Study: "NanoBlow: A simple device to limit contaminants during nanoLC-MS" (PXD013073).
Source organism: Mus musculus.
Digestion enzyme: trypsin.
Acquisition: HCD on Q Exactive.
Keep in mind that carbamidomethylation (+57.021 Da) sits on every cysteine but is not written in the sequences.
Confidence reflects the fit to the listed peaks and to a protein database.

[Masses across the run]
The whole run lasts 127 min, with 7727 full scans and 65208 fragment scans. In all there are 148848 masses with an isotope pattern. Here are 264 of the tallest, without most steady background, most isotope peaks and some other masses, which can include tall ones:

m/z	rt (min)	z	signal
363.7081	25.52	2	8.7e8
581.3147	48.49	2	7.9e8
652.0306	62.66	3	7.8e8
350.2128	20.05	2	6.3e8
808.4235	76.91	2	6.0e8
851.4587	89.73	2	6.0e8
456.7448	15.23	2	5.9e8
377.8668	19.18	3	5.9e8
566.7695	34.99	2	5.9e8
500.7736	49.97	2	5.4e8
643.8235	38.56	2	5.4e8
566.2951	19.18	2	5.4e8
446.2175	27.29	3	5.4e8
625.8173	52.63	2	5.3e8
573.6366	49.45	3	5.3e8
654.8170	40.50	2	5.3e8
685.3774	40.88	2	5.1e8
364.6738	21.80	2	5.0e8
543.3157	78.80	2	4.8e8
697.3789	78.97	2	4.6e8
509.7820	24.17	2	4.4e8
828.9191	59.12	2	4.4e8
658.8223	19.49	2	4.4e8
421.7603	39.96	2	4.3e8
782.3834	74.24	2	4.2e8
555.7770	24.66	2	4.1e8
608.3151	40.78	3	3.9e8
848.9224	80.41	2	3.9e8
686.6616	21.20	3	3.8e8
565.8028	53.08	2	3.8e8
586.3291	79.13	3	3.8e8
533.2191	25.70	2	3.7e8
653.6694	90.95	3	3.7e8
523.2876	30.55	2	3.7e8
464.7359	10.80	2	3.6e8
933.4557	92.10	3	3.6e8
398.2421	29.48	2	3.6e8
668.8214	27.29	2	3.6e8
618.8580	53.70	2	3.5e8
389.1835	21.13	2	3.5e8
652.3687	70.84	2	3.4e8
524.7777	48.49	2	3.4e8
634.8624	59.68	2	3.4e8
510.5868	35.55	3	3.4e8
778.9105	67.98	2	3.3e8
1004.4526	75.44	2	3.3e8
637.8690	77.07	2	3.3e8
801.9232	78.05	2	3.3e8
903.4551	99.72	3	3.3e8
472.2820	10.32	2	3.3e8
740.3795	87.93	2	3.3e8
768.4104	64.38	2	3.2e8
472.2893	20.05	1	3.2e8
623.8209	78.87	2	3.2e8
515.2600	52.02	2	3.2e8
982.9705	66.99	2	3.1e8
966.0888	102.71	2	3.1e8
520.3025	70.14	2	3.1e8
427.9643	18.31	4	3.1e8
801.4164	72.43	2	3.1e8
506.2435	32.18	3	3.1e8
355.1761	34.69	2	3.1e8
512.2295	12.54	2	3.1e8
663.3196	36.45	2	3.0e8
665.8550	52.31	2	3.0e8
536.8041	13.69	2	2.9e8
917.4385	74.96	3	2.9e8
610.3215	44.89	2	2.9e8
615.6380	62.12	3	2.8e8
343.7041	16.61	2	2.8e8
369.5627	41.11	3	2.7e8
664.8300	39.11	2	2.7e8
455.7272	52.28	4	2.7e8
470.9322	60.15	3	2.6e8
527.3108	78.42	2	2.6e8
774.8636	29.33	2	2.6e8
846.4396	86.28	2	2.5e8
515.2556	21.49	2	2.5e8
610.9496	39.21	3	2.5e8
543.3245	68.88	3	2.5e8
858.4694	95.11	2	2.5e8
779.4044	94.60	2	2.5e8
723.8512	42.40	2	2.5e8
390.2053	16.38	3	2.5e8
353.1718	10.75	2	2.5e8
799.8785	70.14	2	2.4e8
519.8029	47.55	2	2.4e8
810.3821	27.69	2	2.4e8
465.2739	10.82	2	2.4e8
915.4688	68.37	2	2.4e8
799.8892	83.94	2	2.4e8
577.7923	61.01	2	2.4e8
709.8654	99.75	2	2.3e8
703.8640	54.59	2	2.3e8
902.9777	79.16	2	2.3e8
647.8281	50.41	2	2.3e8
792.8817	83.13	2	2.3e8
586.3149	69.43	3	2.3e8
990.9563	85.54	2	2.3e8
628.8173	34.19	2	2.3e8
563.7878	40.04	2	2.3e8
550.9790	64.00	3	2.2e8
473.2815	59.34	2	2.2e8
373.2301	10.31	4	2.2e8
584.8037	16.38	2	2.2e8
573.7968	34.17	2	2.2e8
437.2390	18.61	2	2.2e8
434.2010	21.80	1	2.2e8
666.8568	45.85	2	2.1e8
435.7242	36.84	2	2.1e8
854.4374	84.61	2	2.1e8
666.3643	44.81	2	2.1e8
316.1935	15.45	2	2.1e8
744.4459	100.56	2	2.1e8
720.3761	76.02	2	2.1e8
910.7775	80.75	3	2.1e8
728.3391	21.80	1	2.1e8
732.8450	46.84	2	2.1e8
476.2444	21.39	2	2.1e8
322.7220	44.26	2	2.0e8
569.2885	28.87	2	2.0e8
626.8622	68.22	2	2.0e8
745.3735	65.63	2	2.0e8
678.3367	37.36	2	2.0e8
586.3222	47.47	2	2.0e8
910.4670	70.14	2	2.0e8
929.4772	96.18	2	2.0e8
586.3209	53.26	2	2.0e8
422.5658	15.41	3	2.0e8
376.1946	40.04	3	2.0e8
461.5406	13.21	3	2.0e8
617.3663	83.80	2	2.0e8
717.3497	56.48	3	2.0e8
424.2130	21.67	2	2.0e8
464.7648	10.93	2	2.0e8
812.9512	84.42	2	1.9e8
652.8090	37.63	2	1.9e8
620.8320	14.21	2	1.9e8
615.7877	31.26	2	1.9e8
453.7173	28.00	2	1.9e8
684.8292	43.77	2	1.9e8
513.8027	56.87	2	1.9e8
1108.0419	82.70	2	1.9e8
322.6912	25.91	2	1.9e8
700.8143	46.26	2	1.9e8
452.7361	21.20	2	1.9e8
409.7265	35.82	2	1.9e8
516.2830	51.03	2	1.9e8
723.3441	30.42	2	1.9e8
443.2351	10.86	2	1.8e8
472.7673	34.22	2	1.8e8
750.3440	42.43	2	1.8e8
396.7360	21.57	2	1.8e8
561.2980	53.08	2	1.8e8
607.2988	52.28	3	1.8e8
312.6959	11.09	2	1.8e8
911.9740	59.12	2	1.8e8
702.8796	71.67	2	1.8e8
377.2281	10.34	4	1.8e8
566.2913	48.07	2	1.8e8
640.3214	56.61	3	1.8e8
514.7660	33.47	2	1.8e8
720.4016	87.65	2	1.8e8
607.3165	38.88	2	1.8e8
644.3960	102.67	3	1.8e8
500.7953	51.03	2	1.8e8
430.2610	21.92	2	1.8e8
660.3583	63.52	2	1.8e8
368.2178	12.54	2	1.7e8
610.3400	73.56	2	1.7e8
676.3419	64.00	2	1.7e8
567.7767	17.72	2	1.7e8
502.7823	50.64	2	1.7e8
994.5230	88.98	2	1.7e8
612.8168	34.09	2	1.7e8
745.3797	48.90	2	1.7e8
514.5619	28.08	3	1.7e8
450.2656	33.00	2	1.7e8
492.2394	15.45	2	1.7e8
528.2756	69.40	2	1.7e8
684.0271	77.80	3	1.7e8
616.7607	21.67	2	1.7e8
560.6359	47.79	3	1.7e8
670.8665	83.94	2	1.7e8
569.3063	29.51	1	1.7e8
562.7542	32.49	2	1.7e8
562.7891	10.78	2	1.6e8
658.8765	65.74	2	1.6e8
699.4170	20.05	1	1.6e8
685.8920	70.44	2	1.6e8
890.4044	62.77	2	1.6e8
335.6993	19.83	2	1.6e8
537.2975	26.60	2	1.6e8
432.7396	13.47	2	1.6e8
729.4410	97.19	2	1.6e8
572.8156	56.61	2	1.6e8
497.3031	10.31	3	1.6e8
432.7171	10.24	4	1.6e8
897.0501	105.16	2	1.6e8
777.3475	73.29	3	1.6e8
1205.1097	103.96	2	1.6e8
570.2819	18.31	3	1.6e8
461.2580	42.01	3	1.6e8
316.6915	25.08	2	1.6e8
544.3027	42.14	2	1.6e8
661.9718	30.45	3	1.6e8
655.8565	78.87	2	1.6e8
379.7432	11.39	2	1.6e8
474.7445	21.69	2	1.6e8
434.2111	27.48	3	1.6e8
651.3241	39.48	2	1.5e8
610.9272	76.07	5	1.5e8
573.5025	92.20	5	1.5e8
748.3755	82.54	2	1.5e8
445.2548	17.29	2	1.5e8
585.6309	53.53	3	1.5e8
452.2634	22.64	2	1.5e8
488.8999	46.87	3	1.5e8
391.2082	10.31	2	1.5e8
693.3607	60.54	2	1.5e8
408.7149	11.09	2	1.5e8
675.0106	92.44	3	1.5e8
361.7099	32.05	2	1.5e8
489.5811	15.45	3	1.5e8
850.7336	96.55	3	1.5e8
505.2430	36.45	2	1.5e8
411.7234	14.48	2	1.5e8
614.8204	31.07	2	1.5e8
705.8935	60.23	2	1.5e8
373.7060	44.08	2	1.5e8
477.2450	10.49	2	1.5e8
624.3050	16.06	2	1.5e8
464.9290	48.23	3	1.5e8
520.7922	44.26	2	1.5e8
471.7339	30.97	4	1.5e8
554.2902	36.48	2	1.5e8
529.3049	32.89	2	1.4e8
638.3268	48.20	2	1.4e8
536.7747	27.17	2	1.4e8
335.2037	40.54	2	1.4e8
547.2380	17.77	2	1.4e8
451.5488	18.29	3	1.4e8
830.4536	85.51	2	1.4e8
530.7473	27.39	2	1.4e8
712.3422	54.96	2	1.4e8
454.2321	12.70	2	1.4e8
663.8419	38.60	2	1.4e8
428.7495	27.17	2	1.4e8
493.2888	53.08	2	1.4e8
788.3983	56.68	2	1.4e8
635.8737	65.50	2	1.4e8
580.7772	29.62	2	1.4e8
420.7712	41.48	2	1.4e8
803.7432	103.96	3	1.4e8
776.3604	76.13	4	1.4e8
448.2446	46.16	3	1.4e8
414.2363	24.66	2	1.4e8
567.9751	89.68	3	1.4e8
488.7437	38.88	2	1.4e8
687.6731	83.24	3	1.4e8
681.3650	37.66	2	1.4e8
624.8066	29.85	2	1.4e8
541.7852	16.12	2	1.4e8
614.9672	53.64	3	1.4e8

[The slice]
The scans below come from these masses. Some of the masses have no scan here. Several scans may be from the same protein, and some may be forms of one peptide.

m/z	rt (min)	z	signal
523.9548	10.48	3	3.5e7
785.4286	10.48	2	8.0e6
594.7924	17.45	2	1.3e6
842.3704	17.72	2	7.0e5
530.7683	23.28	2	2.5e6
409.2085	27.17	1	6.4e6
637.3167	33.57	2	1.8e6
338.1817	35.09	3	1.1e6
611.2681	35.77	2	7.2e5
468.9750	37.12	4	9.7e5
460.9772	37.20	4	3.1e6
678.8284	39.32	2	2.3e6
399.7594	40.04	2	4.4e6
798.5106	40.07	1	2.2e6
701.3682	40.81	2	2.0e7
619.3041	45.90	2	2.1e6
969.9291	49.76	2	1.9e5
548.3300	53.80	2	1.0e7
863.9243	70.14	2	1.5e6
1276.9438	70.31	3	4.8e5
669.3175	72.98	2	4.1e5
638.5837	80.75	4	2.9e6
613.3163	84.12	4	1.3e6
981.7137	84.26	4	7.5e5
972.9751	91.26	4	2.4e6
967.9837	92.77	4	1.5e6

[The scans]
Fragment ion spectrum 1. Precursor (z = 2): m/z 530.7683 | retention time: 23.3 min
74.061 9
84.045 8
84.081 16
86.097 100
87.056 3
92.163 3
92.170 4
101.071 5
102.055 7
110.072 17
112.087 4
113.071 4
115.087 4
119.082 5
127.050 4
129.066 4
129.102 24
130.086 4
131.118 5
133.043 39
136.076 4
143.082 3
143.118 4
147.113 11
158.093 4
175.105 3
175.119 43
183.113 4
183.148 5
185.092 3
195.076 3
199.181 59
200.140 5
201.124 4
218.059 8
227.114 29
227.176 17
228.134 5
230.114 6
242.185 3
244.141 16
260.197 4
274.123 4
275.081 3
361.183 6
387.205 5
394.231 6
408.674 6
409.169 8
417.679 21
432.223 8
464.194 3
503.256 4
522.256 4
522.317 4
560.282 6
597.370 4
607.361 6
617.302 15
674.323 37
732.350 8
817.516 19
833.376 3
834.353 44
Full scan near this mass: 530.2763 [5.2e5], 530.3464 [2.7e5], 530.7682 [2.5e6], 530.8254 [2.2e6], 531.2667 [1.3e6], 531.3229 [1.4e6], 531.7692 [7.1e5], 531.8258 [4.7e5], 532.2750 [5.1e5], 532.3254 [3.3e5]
Fragment annotation:
175.119  y1 +R
361.183  y3 +AD
432.223  y4 +A
503.256  y5 +A
560.282  y6 +G
617.302  y7 +G
674.323  y8 +G
834.353  y9 +C
417.679  y9(2+)
227.176  b2 +LL
387.205  b3 +C
158.093  y1-17
408.674  y9-18(2+)
409.169  y9-17(2+)
199.181  a2
522.256  precursor-17(2+)
101.071  internal-GA-28
115.087  internal-AA-28
129.066  internal-GA
143.082  internal-AA
218.059  internal-CG
274.123  internal-LC
275.081  internal-CGG
86.097  L/I immonium
112.087  R-17 immonium
133.043  C(cam) immonium
ID: LLCGGGAAADR
Estimated confidence: 99%
Could also be: nothing close
Source protein: Aldehyde dehydrogenase, mitochondrial (Aldh2, P47738)

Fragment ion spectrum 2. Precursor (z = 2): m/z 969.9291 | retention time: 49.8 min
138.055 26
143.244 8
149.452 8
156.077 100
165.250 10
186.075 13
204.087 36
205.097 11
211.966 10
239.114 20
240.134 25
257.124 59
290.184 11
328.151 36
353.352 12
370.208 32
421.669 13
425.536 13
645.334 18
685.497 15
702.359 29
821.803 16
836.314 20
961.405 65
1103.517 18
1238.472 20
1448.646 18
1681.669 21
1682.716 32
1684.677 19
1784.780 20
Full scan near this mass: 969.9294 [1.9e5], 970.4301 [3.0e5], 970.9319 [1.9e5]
Fragment annotation:
156.077  y1 +H
257.124  y2 +T
370.208  y3 +L
645.334  y5 +FQ
702.359  y6 +G
1103.517  y9 +CLQ
1681.669  y14
836.314  b7
1682.716  b14
239.114  y2-18
240.134  b2-18
328.151  b3-17
961.405  precursor-17(2+)
205.097  internal-GF
ID: KESESCDCLQGFQLTH
Estimated confidence: 90%
Could also be: nothing close
Source protein: Tubulin beta-2A chain (Tubb2a, Q7TMM9) (or a close relative)

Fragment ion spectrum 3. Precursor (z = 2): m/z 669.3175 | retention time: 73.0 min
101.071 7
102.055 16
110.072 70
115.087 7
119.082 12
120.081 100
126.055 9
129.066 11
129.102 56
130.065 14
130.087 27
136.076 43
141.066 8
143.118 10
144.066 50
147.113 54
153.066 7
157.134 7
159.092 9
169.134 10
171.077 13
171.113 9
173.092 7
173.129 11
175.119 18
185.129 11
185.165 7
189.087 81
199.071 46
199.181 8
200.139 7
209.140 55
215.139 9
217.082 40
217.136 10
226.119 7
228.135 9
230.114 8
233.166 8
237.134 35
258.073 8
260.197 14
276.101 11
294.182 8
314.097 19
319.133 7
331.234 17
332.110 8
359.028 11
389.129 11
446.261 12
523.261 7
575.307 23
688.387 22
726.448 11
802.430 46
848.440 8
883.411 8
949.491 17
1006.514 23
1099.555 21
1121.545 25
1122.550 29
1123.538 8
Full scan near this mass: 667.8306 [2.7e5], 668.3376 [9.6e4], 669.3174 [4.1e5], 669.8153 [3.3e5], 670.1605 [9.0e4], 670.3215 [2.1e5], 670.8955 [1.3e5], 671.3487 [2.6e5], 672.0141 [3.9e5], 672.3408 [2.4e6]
Fragment annotation:
147.113  y1 +K
260.197  y2 +L
331.234  y3 +A
446.261  y4 +D
575.307  y5 +E
688.387  y6 +L
802.430  y7 +N
949.491  y8 +F
1006.514  y9 +G
1121.545  y10 +D
217.082  b2 +DT
332.110  b3 +D
389.129  b4 +G
129.102  y1-18
130.087  y1-17
199.071  b2-18
314.097  b3-18
189.087  a2
157.134  internal-AL-28
185.129  internal-AL
200.139  internal-NL-28
228.135  internal-NL
102.055  E immonium
120.081  F immonium
1122.550  y10 isotope
ID: DTDGFNLEDALK
Estimated confidence: 99%
Could also be: nothing close
Source protein: CD99 antigen-like protein 2 (Cd99l2, Q8BIF0)

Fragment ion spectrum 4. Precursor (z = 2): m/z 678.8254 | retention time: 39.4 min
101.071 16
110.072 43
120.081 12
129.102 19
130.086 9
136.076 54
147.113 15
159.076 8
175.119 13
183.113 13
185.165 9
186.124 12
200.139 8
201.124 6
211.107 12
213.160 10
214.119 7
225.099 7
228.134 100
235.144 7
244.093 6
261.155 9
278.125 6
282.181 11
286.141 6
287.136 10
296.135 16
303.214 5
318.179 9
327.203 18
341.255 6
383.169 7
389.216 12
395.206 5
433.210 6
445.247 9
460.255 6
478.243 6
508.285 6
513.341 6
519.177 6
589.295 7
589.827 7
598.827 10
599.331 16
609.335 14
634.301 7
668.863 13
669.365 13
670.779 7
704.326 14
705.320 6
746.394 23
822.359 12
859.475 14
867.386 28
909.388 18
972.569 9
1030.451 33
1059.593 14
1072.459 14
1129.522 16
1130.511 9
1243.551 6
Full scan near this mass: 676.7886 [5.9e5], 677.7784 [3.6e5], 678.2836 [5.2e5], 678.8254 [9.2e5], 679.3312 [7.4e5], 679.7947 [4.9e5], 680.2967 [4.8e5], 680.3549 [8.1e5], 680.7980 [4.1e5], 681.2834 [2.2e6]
Fragment annotation:
147.113  y1 +K
261.155  y2 +N
318.179  y3 +G
389.216  y4 +A
460.255  y5 +A
589.295  y6 +E
704.326  y7 +N[+0.9840]
867.386  y8 +Y
1030.451  y9 +Y
1129.522  y10 +V
1243.551  y11 +N
228.134  b2 +IN
327.203  b3 +V
129.102  y1-18
130.086  y1-17
211.107  b2-17
200.139  a2
186.124  internal-NV-28
214.119  internal-NV
136.076  Y immonium
ID: INVYYN[+0.9840]EAAGNK
Estimated confidence: 99%
Could also be: nothing close
Source protein: Tubulin beta-2A chain (Tubb2a, Q7TMM9)

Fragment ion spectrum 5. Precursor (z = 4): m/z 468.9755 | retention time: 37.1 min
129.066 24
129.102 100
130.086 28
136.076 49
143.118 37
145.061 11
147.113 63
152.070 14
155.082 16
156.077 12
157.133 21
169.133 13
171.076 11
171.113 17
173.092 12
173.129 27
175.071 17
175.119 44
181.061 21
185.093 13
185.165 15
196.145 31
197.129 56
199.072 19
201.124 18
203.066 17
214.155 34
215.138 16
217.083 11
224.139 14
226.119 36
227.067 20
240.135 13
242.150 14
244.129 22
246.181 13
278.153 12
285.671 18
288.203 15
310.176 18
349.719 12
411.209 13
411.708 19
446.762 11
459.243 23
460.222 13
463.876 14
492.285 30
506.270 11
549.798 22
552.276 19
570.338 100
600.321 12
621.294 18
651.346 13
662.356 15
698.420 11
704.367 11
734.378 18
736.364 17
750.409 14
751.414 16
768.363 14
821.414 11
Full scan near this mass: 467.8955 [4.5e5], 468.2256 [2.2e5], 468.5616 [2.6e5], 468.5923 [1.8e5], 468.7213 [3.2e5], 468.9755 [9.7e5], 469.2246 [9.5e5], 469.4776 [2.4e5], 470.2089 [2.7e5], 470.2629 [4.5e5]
Fragment annotation:
175.119  y1 +R
288.203  y2 +I
570.338  y5 +PGQ
285.671  y5(2+)
349.719  y6(2+) +K
492.285  y9(2+) +GLD
549.798  y10(2+) +D
600.321  y11(2+) +T
ID: NM[+15.9949]HQM[+15.9949]TDGLDKPGQIR
Estimated confidence: 90%
Could also be: nothing close
Source protein: Sodium- and chloride-dependent GABA transporter 1 (Slc6a1, P31648)

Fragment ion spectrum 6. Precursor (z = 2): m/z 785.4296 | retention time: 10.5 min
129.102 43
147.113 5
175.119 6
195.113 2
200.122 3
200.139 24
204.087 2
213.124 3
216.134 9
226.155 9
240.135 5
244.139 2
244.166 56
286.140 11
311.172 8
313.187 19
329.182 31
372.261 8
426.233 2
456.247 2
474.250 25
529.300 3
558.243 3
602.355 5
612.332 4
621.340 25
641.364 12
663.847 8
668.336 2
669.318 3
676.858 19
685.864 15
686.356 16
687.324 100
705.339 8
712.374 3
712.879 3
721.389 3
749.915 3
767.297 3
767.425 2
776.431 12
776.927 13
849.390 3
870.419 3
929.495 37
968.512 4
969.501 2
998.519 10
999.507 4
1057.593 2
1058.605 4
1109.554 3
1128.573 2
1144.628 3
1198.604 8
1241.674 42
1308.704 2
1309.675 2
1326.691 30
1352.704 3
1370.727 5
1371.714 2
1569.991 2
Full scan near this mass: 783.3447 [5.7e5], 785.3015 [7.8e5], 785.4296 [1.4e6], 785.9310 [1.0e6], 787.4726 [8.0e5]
Fragment annotation:
147.113  y1 +K
244.166  y2 +P
372.261  y3 +K
602.355  y5 +TE
929.495  y8 +PTE
1057.593  y9 +K
529.300  y9(2+)
1144.628  y10 +S
1241.674  y11 +P
621.340  y11(2+)
1370.727  y12 +E
685.864  y12(2+)
749.915  y13(2+) +K
200.139  b2 +AK
329.182  b3 +E
426.233  b4 +P
641.364  b6 +SK
968.512  b9 +PTE
1198.604  b11 +TE
1326.691  b12 +K
663.847  b12(2+)
712.374  b13(2+) +P
129.102  y1-18
226.155  y2-18
456.247  y8-18(2+)
612.332  y11-18(2+)
1352.704  y12-18
676.858  y12-18(2+)
311.172  b3-18
721.389  b7-17
1309.675  b12-17
776.431  precursor-18(2+)
776.927  precursor-17(2+)
216.134  internal-SK
313.187  internal-PSK
558.243  internal-PTETE
712.879  b13(2+) isotope
ID: AKEPSKPTETEKPK
Estimated confidence: 99%
Could also be: nothing close
Source protein: Neurofilament heavy polypeptide (Nefh, P19246)

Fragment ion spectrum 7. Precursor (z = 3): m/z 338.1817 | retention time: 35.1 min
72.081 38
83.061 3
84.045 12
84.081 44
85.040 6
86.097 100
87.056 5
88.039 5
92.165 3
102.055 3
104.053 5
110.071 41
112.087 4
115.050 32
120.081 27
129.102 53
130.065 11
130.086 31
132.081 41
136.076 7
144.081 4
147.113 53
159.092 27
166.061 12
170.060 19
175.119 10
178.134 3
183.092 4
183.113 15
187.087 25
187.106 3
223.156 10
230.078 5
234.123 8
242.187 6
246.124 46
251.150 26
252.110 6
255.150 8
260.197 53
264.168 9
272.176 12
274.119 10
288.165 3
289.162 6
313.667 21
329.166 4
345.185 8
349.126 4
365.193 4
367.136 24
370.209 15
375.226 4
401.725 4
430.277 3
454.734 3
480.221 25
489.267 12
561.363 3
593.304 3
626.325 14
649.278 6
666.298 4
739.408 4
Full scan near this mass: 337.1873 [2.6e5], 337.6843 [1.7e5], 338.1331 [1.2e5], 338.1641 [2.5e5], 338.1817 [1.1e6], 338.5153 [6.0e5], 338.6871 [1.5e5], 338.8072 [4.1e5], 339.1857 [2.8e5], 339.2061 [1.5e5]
Fragment annotation:
147.113  y1 +K
260.197  y2 +L
375.226  y3 +D
489.267  y4 +N
626.325  y5 +H
313.667  y5(2+)
739.408  y6 +L
370.209  y6(2+)
274.119  b2 +SW
129.102  y1-18
130.086  y1-17
242.187  y2-18
454.734  y7-17(2+)
246.124  a2
223.156  internal-LH-28
230.078  internal-ND
251.150  internal-LH
252.110  internal-HN
365.193  internal-LHN
367.136  internal-HND
480.221  internal-LHND
84.081  K-17 immonium
86.097  L/I immonium
87.056  N immonium
88.039  D immonium
110.071  H immonium
159.092  W immonium
ID: SWLHNDLK
Estimated confidence: 99%
Could also be: nothing close
Source protein: NADH-ubiquinone oxidoreductase 75 kDa subunit, mitochondrial (Ndufs1, Q91VD9)

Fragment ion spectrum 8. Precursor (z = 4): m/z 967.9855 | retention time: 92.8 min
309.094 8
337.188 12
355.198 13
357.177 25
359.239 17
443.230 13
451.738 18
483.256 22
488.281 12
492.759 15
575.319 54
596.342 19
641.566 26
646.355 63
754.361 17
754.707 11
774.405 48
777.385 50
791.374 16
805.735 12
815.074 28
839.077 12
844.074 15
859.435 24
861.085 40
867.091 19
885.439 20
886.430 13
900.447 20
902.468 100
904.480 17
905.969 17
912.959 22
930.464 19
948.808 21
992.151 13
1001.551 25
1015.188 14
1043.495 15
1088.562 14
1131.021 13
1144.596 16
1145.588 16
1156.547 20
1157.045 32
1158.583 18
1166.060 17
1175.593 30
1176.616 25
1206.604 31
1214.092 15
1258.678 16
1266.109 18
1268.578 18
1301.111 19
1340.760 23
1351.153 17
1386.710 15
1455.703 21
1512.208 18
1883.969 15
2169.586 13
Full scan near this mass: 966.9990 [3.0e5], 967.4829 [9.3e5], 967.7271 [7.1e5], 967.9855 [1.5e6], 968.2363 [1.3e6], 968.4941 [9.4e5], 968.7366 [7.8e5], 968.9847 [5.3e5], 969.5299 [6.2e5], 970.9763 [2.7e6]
Fragment annotation:
359.239  y3 +AIR
488.281  y4 +E
575.319  y5 +S
646.355  y6 +A
774.405  y7 +Q
902.468  y8 +Q
451.738  y8(2+)
1001.551  y9 +V
1088.562  y10 +S
1175.593  y11 +S
1043.495  y18(2+)
1156.547  y20(2+) +PE
1206.604  y32(3+)
885.439  y8-17
443.230  y8-17(2+)
492.759  y9-17(2+)
1158.583  y11-17
886.430  y16-17(2+)
1268.578  y22-17(2+)
355.198  internal-PGSL
357.177  internal-LDQ
483.256  internal-PGSLQ
596.342  internal-PGSLQI
1157.045  y20(2+) isotope
ID: YSPGSLQILDQLQLPEHCHYEALSSVQQASEAIR isolated at M+1
Estimated confidence: 70%
Could also be: YSPGSLQILDQLQ[+0.9840]LPEHCHYEALSSVQQASEAIR (confidence 5%); YSPGSLQILDQ[+0.9840]LQLPEHCHYEALSSVQQASEAIR (confidence 5%)
Source protein: Methylthioribose-1-phosphate isomerase (Mri1, Q9CQT1)

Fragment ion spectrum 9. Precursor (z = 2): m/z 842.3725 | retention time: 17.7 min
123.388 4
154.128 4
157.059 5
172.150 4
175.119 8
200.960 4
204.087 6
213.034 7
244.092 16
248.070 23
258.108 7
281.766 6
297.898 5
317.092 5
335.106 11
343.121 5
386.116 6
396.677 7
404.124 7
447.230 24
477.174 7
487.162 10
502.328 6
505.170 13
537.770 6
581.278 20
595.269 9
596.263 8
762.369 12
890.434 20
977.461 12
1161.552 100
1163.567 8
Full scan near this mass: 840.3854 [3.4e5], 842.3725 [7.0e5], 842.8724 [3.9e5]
Fragment annotation:
175.119  y1 +R
447.230  y4 +SGQ
762.369  y7 +TVD
890.434  y9 +GA
977.461  y10 +S
1161.552  y12 +PS
581.278  y12(2+)
248.070  b2 +SC
335.106  b3 +S
317.092  b3-18
404.124  b4-18
505.170  b5-18
ID: SCSSTPSSGATVDSGQR
Estimated confidence: 99%
Could also be: nothing close
Source protein: [F-actin]-monooxygenase MICAL3 (Mical3, Q8CJ19)

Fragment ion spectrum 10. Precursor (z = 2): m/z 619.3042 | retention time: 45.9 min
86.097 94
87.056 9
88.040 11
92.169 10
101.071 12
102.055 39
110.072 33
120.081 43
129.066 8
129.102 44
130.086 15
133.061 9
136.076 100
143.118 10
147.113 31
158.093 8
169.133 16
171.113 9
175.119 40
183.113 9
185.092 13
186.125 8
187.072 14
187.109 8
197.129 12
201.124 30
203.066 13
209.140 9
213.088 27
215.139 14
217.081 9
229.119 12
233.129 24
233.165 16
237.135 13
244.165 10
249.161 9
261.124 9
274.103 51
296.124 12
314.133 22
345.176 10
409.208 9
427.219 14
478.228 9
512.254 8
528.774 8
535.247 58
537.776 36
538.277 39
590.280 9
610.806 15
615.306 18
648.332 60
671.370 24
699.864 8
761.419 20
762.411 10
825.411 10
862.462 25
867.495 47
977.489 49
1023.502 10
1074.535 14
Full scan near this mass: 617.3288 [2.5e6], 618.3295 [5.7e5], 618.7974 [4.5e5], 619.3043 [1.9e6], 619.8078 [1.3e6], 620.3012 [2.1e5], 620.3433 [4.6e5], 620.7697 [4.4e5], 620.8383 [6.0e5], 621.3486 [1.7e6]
Fragment annotation:
175.119  y1 +R
478.228  y4 +SSE
535.247  y5 +G
648.332  y6 +L
761.419  y7 +L
862.462  y8 +T
977.489  y9 +D
1074.535  y10 +P
537.776  y10(2+)
261.124  b2 +YP
590.280  b5 +DTL
158.093  y1-17
528.774  y10-18(2+)
233.129  a2
143.118  internal-LG-28
171.113  internal-LG
185.092  internal-PD-28
197.129  internal-TL-18
213.088  internal-PD
215.139  internal-TL
217.081  internal-DT
296.124  internal-PDT-18
314.133  internal-PDT
345.176  internal-LGSS
427.219  internal-PDTL
86.097  L/I immonium
88.040  D immonium
102.055  E immonium
136.076  Y immonium
538.277  y10(2+) isotope
ID: YPDTLLGSSER
Estimated confidence: 99%
Could also be: nothing close
Source protein: A-type voltage-gated potassium channel KCND2 (Kcnd2, Q9Z0V2)

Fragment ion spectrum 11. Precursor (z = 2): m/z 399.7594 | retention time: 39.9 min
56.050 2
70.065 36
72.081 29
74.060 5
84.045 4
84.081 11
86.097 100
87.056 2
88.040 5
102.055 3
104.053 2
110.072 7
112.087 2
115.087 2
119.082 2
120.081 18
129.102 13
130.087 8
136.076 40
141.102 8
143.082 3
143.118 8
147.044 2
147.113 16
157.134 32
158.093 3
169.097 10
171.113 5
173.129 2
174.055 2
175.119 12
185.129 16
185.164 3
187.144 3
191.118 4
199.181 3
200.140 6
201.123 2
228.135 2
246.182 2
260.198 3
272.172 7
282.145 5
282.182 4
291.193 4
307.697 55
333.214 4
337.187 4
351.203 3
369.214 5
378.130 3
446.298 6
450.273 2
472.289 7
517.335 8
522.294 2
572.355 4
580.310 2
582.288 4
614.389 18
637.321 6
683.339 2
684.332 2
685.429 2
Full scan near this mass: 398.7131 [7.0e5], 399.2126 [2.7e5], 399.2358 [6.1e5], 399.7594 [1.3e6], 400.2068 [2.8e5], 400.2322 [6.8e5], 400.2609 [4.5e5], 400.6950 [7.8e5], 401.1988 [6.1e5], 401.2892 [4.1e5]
Fragment annotation:
147.113  y1 +K
246.182  y2 +V
333.214  y3 +S
446.298  y4 +L
517.335  y5 +A
614.389  y6 +P
307.697  y6(2+)
685.429  y7 +A
185.129  b2 +LA
282.182  b3 +P
129.102  y1-18
130.087  y1-17
157.134  a2
141.102  internal-AP-28
169.097  internal-AP
173.129  internal-LS-28
201.123  internal-LS
369.214  internal-PALS
70.065  P immonium
72.081  V immonium
84.081  K-17 immonium
86.097  L/I immonium
ID: LAPALSVK
Estimated confidence: 99%
Could also be: nothing close
Source protein: Transaldolase (Taldo1, Q93092)

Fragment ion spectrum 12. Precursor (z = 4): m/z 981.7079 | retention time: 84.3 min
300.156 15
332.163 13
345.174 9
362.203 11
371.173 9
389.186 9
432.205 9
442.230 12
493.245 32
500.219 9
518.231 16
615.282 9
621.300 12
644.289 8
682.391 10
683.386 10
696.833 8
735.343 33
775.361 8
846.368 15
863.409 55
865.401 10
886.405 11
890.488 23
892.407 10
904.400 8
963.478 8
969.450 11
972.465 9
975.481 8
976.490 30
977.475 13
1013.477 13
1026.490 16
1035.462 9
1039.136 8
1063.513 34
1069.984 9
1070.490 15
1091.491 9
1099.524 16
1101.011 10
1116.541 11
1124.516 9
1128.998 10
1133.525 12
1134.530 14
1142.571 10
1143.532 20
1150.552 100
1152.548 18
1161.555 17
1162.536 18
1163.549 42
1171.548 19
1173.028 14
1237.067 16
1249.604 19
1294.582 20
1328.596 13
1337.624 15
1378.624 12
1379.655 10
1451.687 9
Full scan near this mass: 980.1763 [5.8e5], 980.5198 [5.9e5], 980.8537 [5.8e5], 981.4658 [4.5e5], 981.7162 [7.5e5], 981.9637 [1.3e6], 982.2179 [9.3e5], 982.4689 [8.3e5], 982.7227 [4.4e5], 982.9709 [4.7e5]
Fragment annotation:
362.203  y3 +QSK
493.245  y4 +M
621.300  y5 +Q
735.343  y6 +N
863.409  y7 +Q
432.205  y7(2+)
976.490  y8 +I
1063.513  y9 +S
1150.552  y10 +S
1249.604  y11 +V
1451.687  y13 +N[+0.9840]S
332.163  b3 +SMI
389.186  b4 +G
518.231  b5 +E
615.282  b6 +P
969.450  b19(2+)
1099.524  b21(2+) +LF
1171.548  b23(2+) +SG
1237.067  b24(2+) +M
1294.582  b25(2+) +N[+0.9840]
892.407  b26(3+) +S
345.174  y3-17
846.368  y7-17
1133.525  y10-17
371.173  b4-18
500.219  b5-18
1134.530  b22-17(2+)
1162.536  b23-18(2+)
1378.624  b27-18(2+)
300.156  internal-IGE
ID: SMIGEPTNFVHTAHVGSGDLFSGMN[+0.9840]SVSSIQNQMQSK
Estimated confidence: 85%
Could also be: SMIGEPTNFVHTAHVGSGDLFSGMNSVSSIQNQMQSK isolated at M+1 (confidence 5%)
The extra dalton could be deamidation or an isotope peak.
Source protein: CDC42 small effector protein 2 (Cdc42se2, Q8BGH7)

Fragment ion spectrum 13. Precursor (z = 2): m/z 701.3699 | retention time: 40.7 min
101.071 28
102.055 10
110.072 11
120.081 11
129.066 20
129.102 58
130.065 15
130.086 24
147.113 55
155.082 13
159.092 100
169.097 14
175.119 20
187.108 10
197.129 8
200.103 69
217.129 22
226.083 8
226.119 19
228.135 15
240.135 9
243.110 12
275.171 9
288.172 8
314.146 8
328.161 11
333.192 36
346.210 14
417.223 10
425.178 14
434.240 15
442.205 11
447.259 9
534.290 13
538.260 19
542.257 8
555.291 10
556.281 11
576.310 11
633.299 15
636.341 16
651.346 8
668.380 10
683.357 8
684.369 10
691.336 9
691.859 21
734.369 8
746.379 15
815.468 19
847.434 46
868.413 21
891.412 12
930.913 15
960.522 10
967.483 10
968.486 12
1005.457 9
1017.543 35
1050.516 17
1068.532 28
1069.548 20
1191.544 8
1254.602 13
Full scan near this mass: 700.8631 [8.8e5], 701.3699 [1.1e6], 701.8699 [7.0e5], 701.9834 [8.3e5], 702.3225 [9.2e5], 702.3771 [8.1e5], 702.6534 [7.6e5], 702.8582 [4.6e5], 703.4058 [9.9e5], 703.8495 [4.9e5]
Fragment annotation:
147.113  y1 +K
333.192  y2 +W
434.240  y3 +T
636.341  y10(2+)
868.413  b7
967.483  b8 +V
1068.532  b9 +T
1254.602  b10 +W
129.102  y1-18
130.086  y1-17
1050.516  b9-18
102.055  a1
691.859  precursor-18(2+)
159.092  W immonium
968.486  b8 isotope
ID: ELRPNEEVTWK isolated at M+1
Estimated confidence: 80%
Could also be: nothing close
Source protein: NADH dehydrogenase [ubiquinone] 1 beta subcomplex subunit 1 (Ndufb1, P0DN34), if the peptide is right

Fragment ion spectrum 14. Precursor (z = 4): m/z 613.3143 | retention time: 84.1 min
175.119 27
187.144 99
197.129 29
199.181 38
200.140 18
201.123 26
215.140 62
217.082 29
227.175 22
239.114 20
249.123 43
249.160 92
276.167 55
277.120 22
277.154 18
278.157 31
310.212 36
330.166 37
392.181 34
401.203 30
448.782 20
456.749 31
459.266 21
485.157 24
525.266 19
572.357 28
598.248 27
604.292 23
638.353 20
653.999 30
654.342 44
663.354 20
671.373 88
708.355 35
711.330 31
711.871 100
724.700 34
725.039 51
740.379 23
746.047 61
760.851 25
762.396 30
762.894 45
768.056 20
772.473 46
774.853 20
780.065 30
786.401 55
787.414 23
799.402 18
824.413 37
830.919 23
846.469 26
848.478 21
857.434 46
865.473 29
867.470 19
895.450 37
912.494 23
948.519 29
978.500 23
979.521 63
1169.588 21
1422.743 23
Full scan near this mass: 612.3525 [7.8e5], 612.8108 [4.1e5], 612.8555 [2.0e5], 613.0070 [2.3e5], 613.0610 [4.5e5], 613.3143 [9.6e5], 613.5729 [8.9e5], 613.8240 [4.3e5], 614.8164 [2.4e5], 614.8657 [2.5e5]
Fragment annotation: nothing assigned
ID: no reliable match

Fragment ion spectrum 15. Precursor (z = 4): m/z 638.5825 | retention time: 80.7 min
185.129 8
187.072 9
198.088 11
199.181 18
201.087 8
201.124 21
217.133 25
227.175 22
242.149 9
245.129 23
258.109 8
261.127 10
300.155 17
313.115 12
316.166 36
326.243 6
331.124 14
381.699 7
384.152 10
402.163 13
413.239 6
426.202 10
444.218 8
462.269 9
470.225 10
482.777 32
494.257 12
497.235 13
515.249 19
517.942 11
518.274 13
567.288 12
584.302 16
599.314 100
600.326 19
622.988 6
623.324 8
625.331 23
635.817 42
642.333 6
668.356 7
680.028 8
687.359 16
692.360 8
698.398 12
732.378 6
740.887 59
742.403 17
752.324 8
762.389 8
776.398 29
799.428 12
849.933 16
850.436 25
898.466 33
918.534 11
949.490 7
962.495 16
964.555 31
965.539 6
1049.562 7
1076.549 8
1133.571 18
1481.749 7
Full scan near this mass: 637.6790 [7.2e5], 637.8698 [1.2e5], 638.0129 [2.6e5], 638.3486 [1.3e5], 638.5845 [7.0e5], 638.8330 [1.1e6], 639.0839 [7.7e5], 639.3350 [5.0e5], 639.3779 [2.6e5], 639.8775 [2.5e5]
Fragment annotation:
462.269  y4
625.331  y5 +Y
762.389  y6 +H
381.699  y6(2+)
962.495  y8 +SL
1076.549  y10 +GG
1133.571  y11 +G
567.288  y11(2+)
635.817  y12(2+) +H
692.360  y13(2+) +L
740.887  y14(2+) +P
494.257  y14(3+)
776.398  y15(2+) +A
517.942  y15(3+)
849.933  y16(2+) +F
898.466  y17(2+) +P
599.314  y17(3+)
622.988  y18(3+) +A
331.124  b4
402.163  b5 +A
515.249  b6 +L
245.129  y2-17
732.378  y14-17(2+)
198.088  b3-18
313.115  b4-18
384.152  b5-18
497.235  b6-18
185.129  internal-AL
187.072  internal-AD
199.181  internal-LL-28
201.124  internal-SL
227.175  internal-LL
242.149  internal-LGA
258.109  internal-ADA
300.155  internal-DAL
316.166  internal-APF
413.239  internal-DALL
518.274  y15(3+) isotope
623.324  y18(3+) isotope
850.436  y16(2+) isotope
ID: GSADALLGAPFAPLHGGGSLHYSLSR
Estimated confidence: 99%
Could also be: nothing close
Source protein: Neurofilament heavy polypeptide (Nefh, P19246)

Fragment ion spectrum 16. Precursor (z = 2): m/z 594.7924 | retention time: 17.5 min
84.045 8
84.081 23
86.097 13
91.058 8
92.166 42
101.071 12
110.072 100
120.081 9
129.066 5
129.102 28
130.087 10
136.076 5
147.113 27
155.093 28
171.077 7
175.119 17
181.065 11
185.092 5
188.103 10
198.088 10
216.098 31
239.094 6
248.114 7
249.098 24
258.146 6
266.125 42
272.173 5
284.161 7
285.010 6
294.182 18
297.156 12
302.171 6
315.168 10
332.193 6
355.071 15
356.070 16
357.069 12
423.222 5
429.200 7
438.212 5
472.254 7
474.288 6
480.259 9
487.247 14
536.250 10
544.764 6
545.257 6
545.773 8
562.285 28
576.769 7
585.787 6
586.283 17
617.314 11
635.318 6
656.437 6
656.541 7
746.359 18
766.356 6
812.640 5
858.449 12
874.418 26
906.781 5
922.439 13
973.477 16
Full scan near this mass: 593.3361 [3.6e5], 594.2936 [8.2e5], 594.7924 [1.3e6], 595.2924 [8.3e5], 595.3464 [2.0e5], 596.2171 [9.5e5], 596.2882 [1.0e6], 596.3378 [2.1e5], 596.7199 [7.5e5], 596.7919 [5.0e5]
Fragment annotation:
175.119  y1 +R
480.259  y4 +SAF
617.314  y5 +H
746.359  y6 +E
874.418  y7 +Q
487.247  y8(2+) +V
216.098  b2 +NT
315.168  b3 +V
429.200  y7-17(2+)
198.088  b2-18
297.156  b3-18
188.103  a2
585.787  precursor-18(2+)
586.283  precursor-17(2+)
84.045  E-18 immonium
101.071  Q immonium
110.072  H immonium
120.081  F immonium
ID: NTVQEHSAFR
Estimated confidence: 99%
Could also be: nothing close
Source protein: Glutamate receptor 3 (Gria3, Q9Z2W9)

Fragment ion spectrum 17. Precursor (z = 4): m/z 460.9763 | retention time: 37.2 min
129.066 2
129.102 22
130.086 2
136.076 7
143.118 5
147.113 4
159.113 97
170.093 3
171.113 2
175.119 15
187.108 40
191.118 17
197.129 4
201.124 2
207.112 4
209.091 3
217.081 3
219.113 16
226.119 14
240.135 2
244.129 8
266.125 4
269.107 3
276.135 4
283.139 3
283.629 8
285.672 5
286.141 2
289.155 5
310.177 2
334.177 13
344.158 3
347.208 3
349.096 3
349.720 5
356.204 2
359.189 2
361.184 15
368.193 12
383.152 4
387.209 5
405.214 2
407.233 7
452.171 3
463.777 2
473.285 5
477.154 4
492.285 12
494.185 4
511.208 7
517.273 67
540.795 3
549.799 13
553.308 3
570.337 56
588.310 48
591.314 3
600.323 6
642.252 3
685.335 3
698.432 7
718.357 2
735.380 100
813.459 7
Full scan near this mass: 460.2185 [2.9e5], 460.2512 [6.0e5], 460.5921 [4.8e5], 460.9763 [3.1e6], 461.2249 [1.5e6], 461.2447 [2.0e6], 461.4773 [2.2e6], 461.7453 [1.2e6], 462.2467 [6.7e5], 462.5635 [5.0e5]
Compared with scan 5, the neutral mass is about 32.00 Da lighter. Recurring here: that scan's y1, y5, y5(2+), y6(2+), y9(2+), y10(2+) and y11(2+).
Fragment annotation:
175.119  y1 +R
473.285  y4 +GQI
570.337  y5 +P
285.672  y5(2+)
698.432  y6 +K
349.720  y6(2+)
813.459  y7 +D
407.233  y7(2+)
463.777  y8(2+) +L
492.285  y9(2+) +G
549.799  y10(2+) +D
600.323  y11(2+) +T
383.152  b3 +NMH
511.208  b4 +Q
642.252  b5 +M
553.308  y5-17
540.795  y10-18(2+)
591.314  y11-18(2+)
494.185  b4-17
283.139  internal-PGQ
286.141  internal-DGL
ID: NMHQMTDGLDKPGQIR
Estimated confidence: 99%
Could also be: nothing close
Source protein: Sodium- and chloride-dependent GABA transporter 1 (Slc6a1, P31648)

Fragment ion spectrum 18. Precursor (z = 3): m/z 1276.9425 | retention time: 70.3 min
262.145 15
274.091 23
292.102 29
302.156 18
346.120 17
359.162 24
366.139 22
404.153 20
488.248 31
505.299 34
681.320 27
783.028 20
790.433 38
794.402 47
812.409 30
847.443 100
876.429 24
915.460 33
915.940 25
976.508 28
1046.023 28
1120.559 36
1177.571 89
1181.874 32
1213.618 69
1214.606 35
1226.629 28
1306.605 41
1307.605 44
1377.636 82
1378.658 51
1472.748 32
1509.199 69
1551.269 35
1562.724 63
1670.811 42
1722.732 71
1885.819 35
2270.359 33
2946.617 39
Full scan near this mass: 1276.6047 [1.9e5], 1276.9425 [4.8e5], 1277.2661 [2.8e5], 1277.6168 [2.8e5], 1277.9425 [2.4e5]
Fragment annotation:
505.299  y5
790.433  y8 +PST
847.443  y9 +G
976.508  y10 +E
1120.559  y12 +GS
1177.571  y13 +G
1306.605  y14 +E
1377.636  y15 +A
1562.724  y17 +GQ
1722.732  y18 +C
1885.819  y19 +Y
1509.199  y29(2+)
1670.811  y32(2+) +PLL
812.409  b9
1472.748  b15
915.940  b18(2+) +ETQ
681.320  b8-18
794.402  b9-18
346.120  internal-CGQ
1307.605  y14 isotope
ID: SGGASEPLLPHQ[+0.9840]PSLETQLYCGQAEGGSEGPSTSGTLK
Estimated confidence: 75%
Could also be: SGGASEPLLPHQPSLETQ[+0.9840]LYCGQAEGGSEGPSTSGTLK (confidence 5%)
Too few site-determining ions to place the modification firmly.
Source protein: Band 3 anion transport protein (Slc4a1, P04919), if the peptide is right

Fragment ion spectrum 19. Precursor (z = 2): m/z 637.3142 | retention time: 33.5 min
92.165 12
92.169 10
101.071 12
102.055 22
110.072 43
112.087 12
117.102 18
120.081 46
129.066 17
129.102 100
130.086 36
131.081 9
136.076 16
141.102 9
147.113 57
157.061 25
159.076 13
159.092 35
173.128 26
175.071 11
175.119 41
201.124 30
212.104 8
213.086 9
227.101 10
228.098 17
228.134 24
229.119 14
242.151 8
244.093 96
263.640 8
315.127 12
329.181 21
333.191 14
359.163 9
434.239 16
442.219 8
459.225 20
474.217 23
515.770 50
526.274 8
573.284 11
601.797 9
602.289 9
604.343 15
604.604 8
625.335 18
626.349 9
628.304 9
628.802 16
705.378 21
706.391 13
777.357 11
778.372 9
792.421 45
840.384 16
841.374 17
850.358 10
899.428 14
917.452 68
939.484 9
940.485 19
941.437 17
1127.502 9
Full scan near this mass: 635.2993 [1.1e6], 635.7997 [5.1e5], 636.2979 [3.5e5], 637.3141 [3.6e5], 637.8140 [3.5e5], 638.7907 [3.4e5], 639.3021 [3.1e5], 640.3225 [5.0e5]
Fragment annotation:
147.113  y1 +K
333.191  y2 +W
434.239  y3 +T
705.378  y5 +RD
917.452  y7 +PD
459.225  y7(2+)
515.770  y8(2+) +L
573.284  y9(2+) +D
601.797  y10(2+) +G
129.066  b2 +AG
244.093  b3 +D
840.384  b8
941.437  b9 +T
1127.502  b10 +W
129.102  y1-18
130.086  y1-17
899.428  y7-18
101.071  a2
628.304  precursor-18(2+)
628.802  precursor-17(2+)
112.087  R-17 immonium
159.092  W immonium
ID: AGDLPDRDTWK
Estimated confidence: 99%
Could also be: nothing close
Source protein: Sodium- and chloride-dependent GABA transporter 1 (Slc6a1, P31648)

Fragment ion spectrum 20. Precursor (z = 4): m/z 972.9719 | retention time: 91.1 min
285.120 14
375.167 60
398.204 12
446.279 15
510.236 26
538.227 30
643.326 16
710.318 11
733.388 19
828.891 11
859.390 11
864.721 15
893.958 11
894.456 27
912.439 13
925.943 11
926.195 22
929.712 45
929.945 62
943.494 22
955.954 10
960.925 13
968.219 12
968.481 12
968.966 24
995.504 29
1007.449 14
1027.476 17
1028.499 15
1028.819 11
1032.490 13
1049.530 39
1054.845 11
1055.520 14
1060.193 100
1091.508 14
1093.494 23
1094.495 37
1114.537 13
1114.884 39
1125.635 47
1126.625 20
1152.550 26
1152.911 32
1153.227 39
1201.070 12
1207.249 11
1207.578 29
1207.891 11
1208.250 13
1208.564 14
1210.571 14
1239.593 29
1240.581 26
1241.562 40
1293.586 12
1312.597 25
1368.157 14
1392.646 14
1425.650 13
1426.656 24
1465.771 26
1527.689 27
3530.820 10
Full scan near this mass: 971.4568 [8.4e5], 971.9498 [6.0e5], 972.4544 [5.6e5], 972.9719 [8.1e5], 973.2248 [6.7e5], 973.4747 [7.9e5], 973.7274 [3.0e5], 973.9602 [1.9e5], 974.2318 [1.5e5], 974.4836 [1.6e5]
Fragment annotation:
446.279  y3 +WLK
1125.635  y10
1465.771  y13 +PQD
733.388  y13(2+)
893.958  y16(2+) +PSH
943.494  y17(2+) +V
1049.530  y19(2+) +PD
1201.070  y22(2+) +GN[+0.9840]M
1114.884  y30(3+)
1152.911  y31(3+) +N
1207.249  y32(3+) +Y
1239.593  y33(3+) +P
929.945  y33(4+)
710.318  b6
1210.571  b33(3+)
1091.508  b20-18(2+)
968.481  precursor-18(4+)
375.167  internal-PYN
538.227  internal-PYNY
1207.578  y32(3+) isotope
ID: ATPYNYPVPVRDDGN[+0.9840]MPDVPSHPQDPLGPSLDWLK
Estimated confidence: 60%
Could also be: ATPYNYPVPVRDDGNMPDVPSHPQDPLGPSLDWLK isolated at M+1 (confidence 20%)
The extra dalton could be deamidation or an isotope peak.
Source protein: NADH dehydrogenase [ubiquinone] 1 alpha subcomplex subunit 3 (Ndufa3, Q9CQ91), if the peptide is right

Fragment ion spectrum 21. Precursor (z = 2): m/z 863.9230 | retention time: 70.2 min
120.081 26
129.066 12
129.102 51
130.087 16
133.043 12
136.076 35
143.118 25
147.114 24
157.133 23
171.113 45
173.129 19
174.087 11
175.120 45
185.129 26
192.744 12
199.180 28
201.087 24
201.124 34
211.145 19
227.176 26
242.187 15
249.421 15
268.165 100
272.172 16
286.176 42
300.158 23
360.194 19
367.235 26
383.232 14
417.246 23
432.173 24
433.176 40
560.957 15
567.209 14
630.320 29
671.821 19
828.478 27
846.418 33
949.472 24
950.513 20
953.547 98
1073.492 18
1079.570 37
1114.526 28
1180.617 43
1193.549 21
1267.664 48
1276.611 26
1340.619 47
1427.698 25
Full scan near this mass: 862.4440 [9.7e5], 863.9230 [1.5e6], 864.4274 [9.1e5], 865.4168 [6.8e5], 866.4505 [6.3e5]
Fragment annotation:
175.120  y1 +R
417.246  y3 +LE
1079.570  y9
1180.617  y10 +T
1267.664  y11 +S
1427.698  y12 +C
171.113  b2 +VA
300.158  b3 +E
143.118  a2
133.043  C(cam) immonium
136.076  Y immonium
ID: VAECSTGTLDYILER
Estimated confidence: 99%
Could also be: nothing close
Source protein: Alpha-ketoglutarate-dependent dioxygenase FTO (Fto, Q8BGW1)

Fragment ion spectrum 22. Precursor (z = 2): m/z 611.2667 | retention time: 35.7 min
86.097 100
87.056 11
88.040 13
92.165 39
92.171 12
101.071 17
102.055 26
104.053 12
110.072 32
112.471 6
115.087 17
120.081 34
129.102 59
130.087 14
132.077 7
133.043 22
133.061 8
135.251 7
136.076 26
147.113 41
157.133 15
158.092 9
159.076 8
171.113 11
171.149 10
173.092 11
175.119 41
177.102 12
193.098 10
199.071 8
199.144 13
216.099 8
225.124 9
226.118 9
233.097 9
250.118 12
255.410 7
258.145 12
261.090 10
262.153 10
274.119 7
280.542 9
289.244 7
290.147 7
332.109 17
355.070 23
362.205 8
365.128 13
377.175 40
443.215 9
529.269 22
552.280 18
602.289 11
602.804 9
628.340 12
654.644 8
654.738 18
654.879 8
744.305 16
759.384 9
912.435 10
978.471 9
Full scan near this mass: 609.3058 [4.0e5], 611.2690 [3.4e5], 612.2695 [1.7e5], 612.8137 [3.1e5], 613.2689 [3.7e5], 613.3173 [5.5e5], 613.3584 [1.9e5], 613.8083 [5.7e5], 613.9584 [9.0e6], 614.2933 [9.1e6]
Fragment annotation:
175.119  y1 +R
529.269  y4 +PEQ
628.340  y5 +V
759.384  y6 +M
332.109  b3 +TDD
158.092  y1-17
199.071  b2-18
88.040  D immonium
101.071  Q immonium
102.055  E immonium
104.053  M immonium
ID: TDDMMVPEQR
Estimated confidence: 90%
Could also be: nothing close
Source protein: AT-rich interactive domain-containing protein 1B (Arid1b, E9Q4N7)

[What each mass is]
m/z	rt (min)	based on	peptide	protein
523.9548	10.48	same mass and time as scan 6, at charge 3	AKEPSKPTETEKPK	Nefh
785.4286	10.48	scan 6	AKEPSKPTETEKPK	Nefh
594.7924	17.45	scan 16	NTVQEHSAFR	Gria3
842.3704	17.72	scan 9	SCSSTPSSGATVDSGQR	Mical3
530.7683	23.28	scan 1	LLCGGGAAADR	Aldh2
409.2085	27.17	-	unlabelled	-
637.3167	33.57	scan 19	AGDLPDRDTWK	Slc6a1
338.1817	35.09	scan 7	SWLHNDLK	Ndufs1
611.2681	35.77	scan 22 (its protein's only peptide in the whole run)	TDDMMVPEQR	Arid1b (rests on one peptide)
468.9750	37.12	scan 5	NM[+15.9949]HQM[+15.9949]TDGLDKPGQIR	Slc6a1
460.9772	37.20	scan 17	NMHQMTDGLDKPGQIR	Slc6a1
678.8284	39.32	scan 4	INVYYN[+0.9840]EAAGNK	Tubb2a
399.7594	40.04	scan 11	LAPALSVK	Taldo1
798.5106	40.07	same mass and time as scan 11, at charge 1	LAPALSVK	Taldo1
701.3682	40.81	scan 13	ELRPNEEVTWK isolated at M+1 (uncertain)	Ndufb1, if the peptide is right
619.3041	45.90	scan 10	YPDTLLGSSER	Kcnd2
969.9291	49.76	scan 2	KESESCDCLQGFQLTH	Tubb2a (or a close relative)
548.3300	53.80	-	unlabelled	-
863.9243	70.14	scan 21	VAECSTGTLDYILER	Fto
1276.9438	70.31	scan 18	SGGASEPLLPHQ[+0.9840]PSLETQLYCGQAEGGSEGPSTSGTLK (uncertain)	Slc4a1, if the peptide is right
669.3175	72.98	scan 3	DTDGFNLEDALK	Cd99l2
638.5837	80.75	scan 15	GSADALLGAPFAPLHGGGSLHYSLSR	Nefh
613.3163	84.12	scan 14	unlabelled	-
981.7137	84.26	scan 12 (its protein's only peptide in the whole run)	SMIGEPTNFVHTAHVGSGDLFSGMN[+0.9840]SVSSIQNQMQSK	Cdc42se2 (rests on one peptide)
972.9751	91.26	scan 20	ATPYNYPVPVRDDGN[+0.9840]MPDVPSHPQDPLGPSLDWLK (uncertain)	Ndufa3, if the peptide is right
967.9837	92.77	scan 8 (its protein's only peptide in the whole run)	YSPGSLQILDQLQLPEHCHYEALSSVQQASEAIR isolated at M+1 (modification uncertain)	Mri1 (rests on one peptide)

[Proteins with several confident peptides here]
- Scans 2 and 4: 2 peptides of Tubulin beta-2A chain (Tubb2a, Q7TMM9). These scans cover residues 47-58 and 122-137 of its 445 residues. 1 of the peptides could also come from a close relative.
- Scans 5, 17 and 19: 2 peptides of Sodium- and chloride-dependent GABA transporter 1 (Slc6a1, P31648). These scans cover residues 38-48 and 196-211 of its 599 residues.
- Scans 6 and 15: 2 peptides of Neurofilament heavy polypeptide (Nefh, P19246). These scans cover residues 5-30 and 997-1010 of its 1090 residues.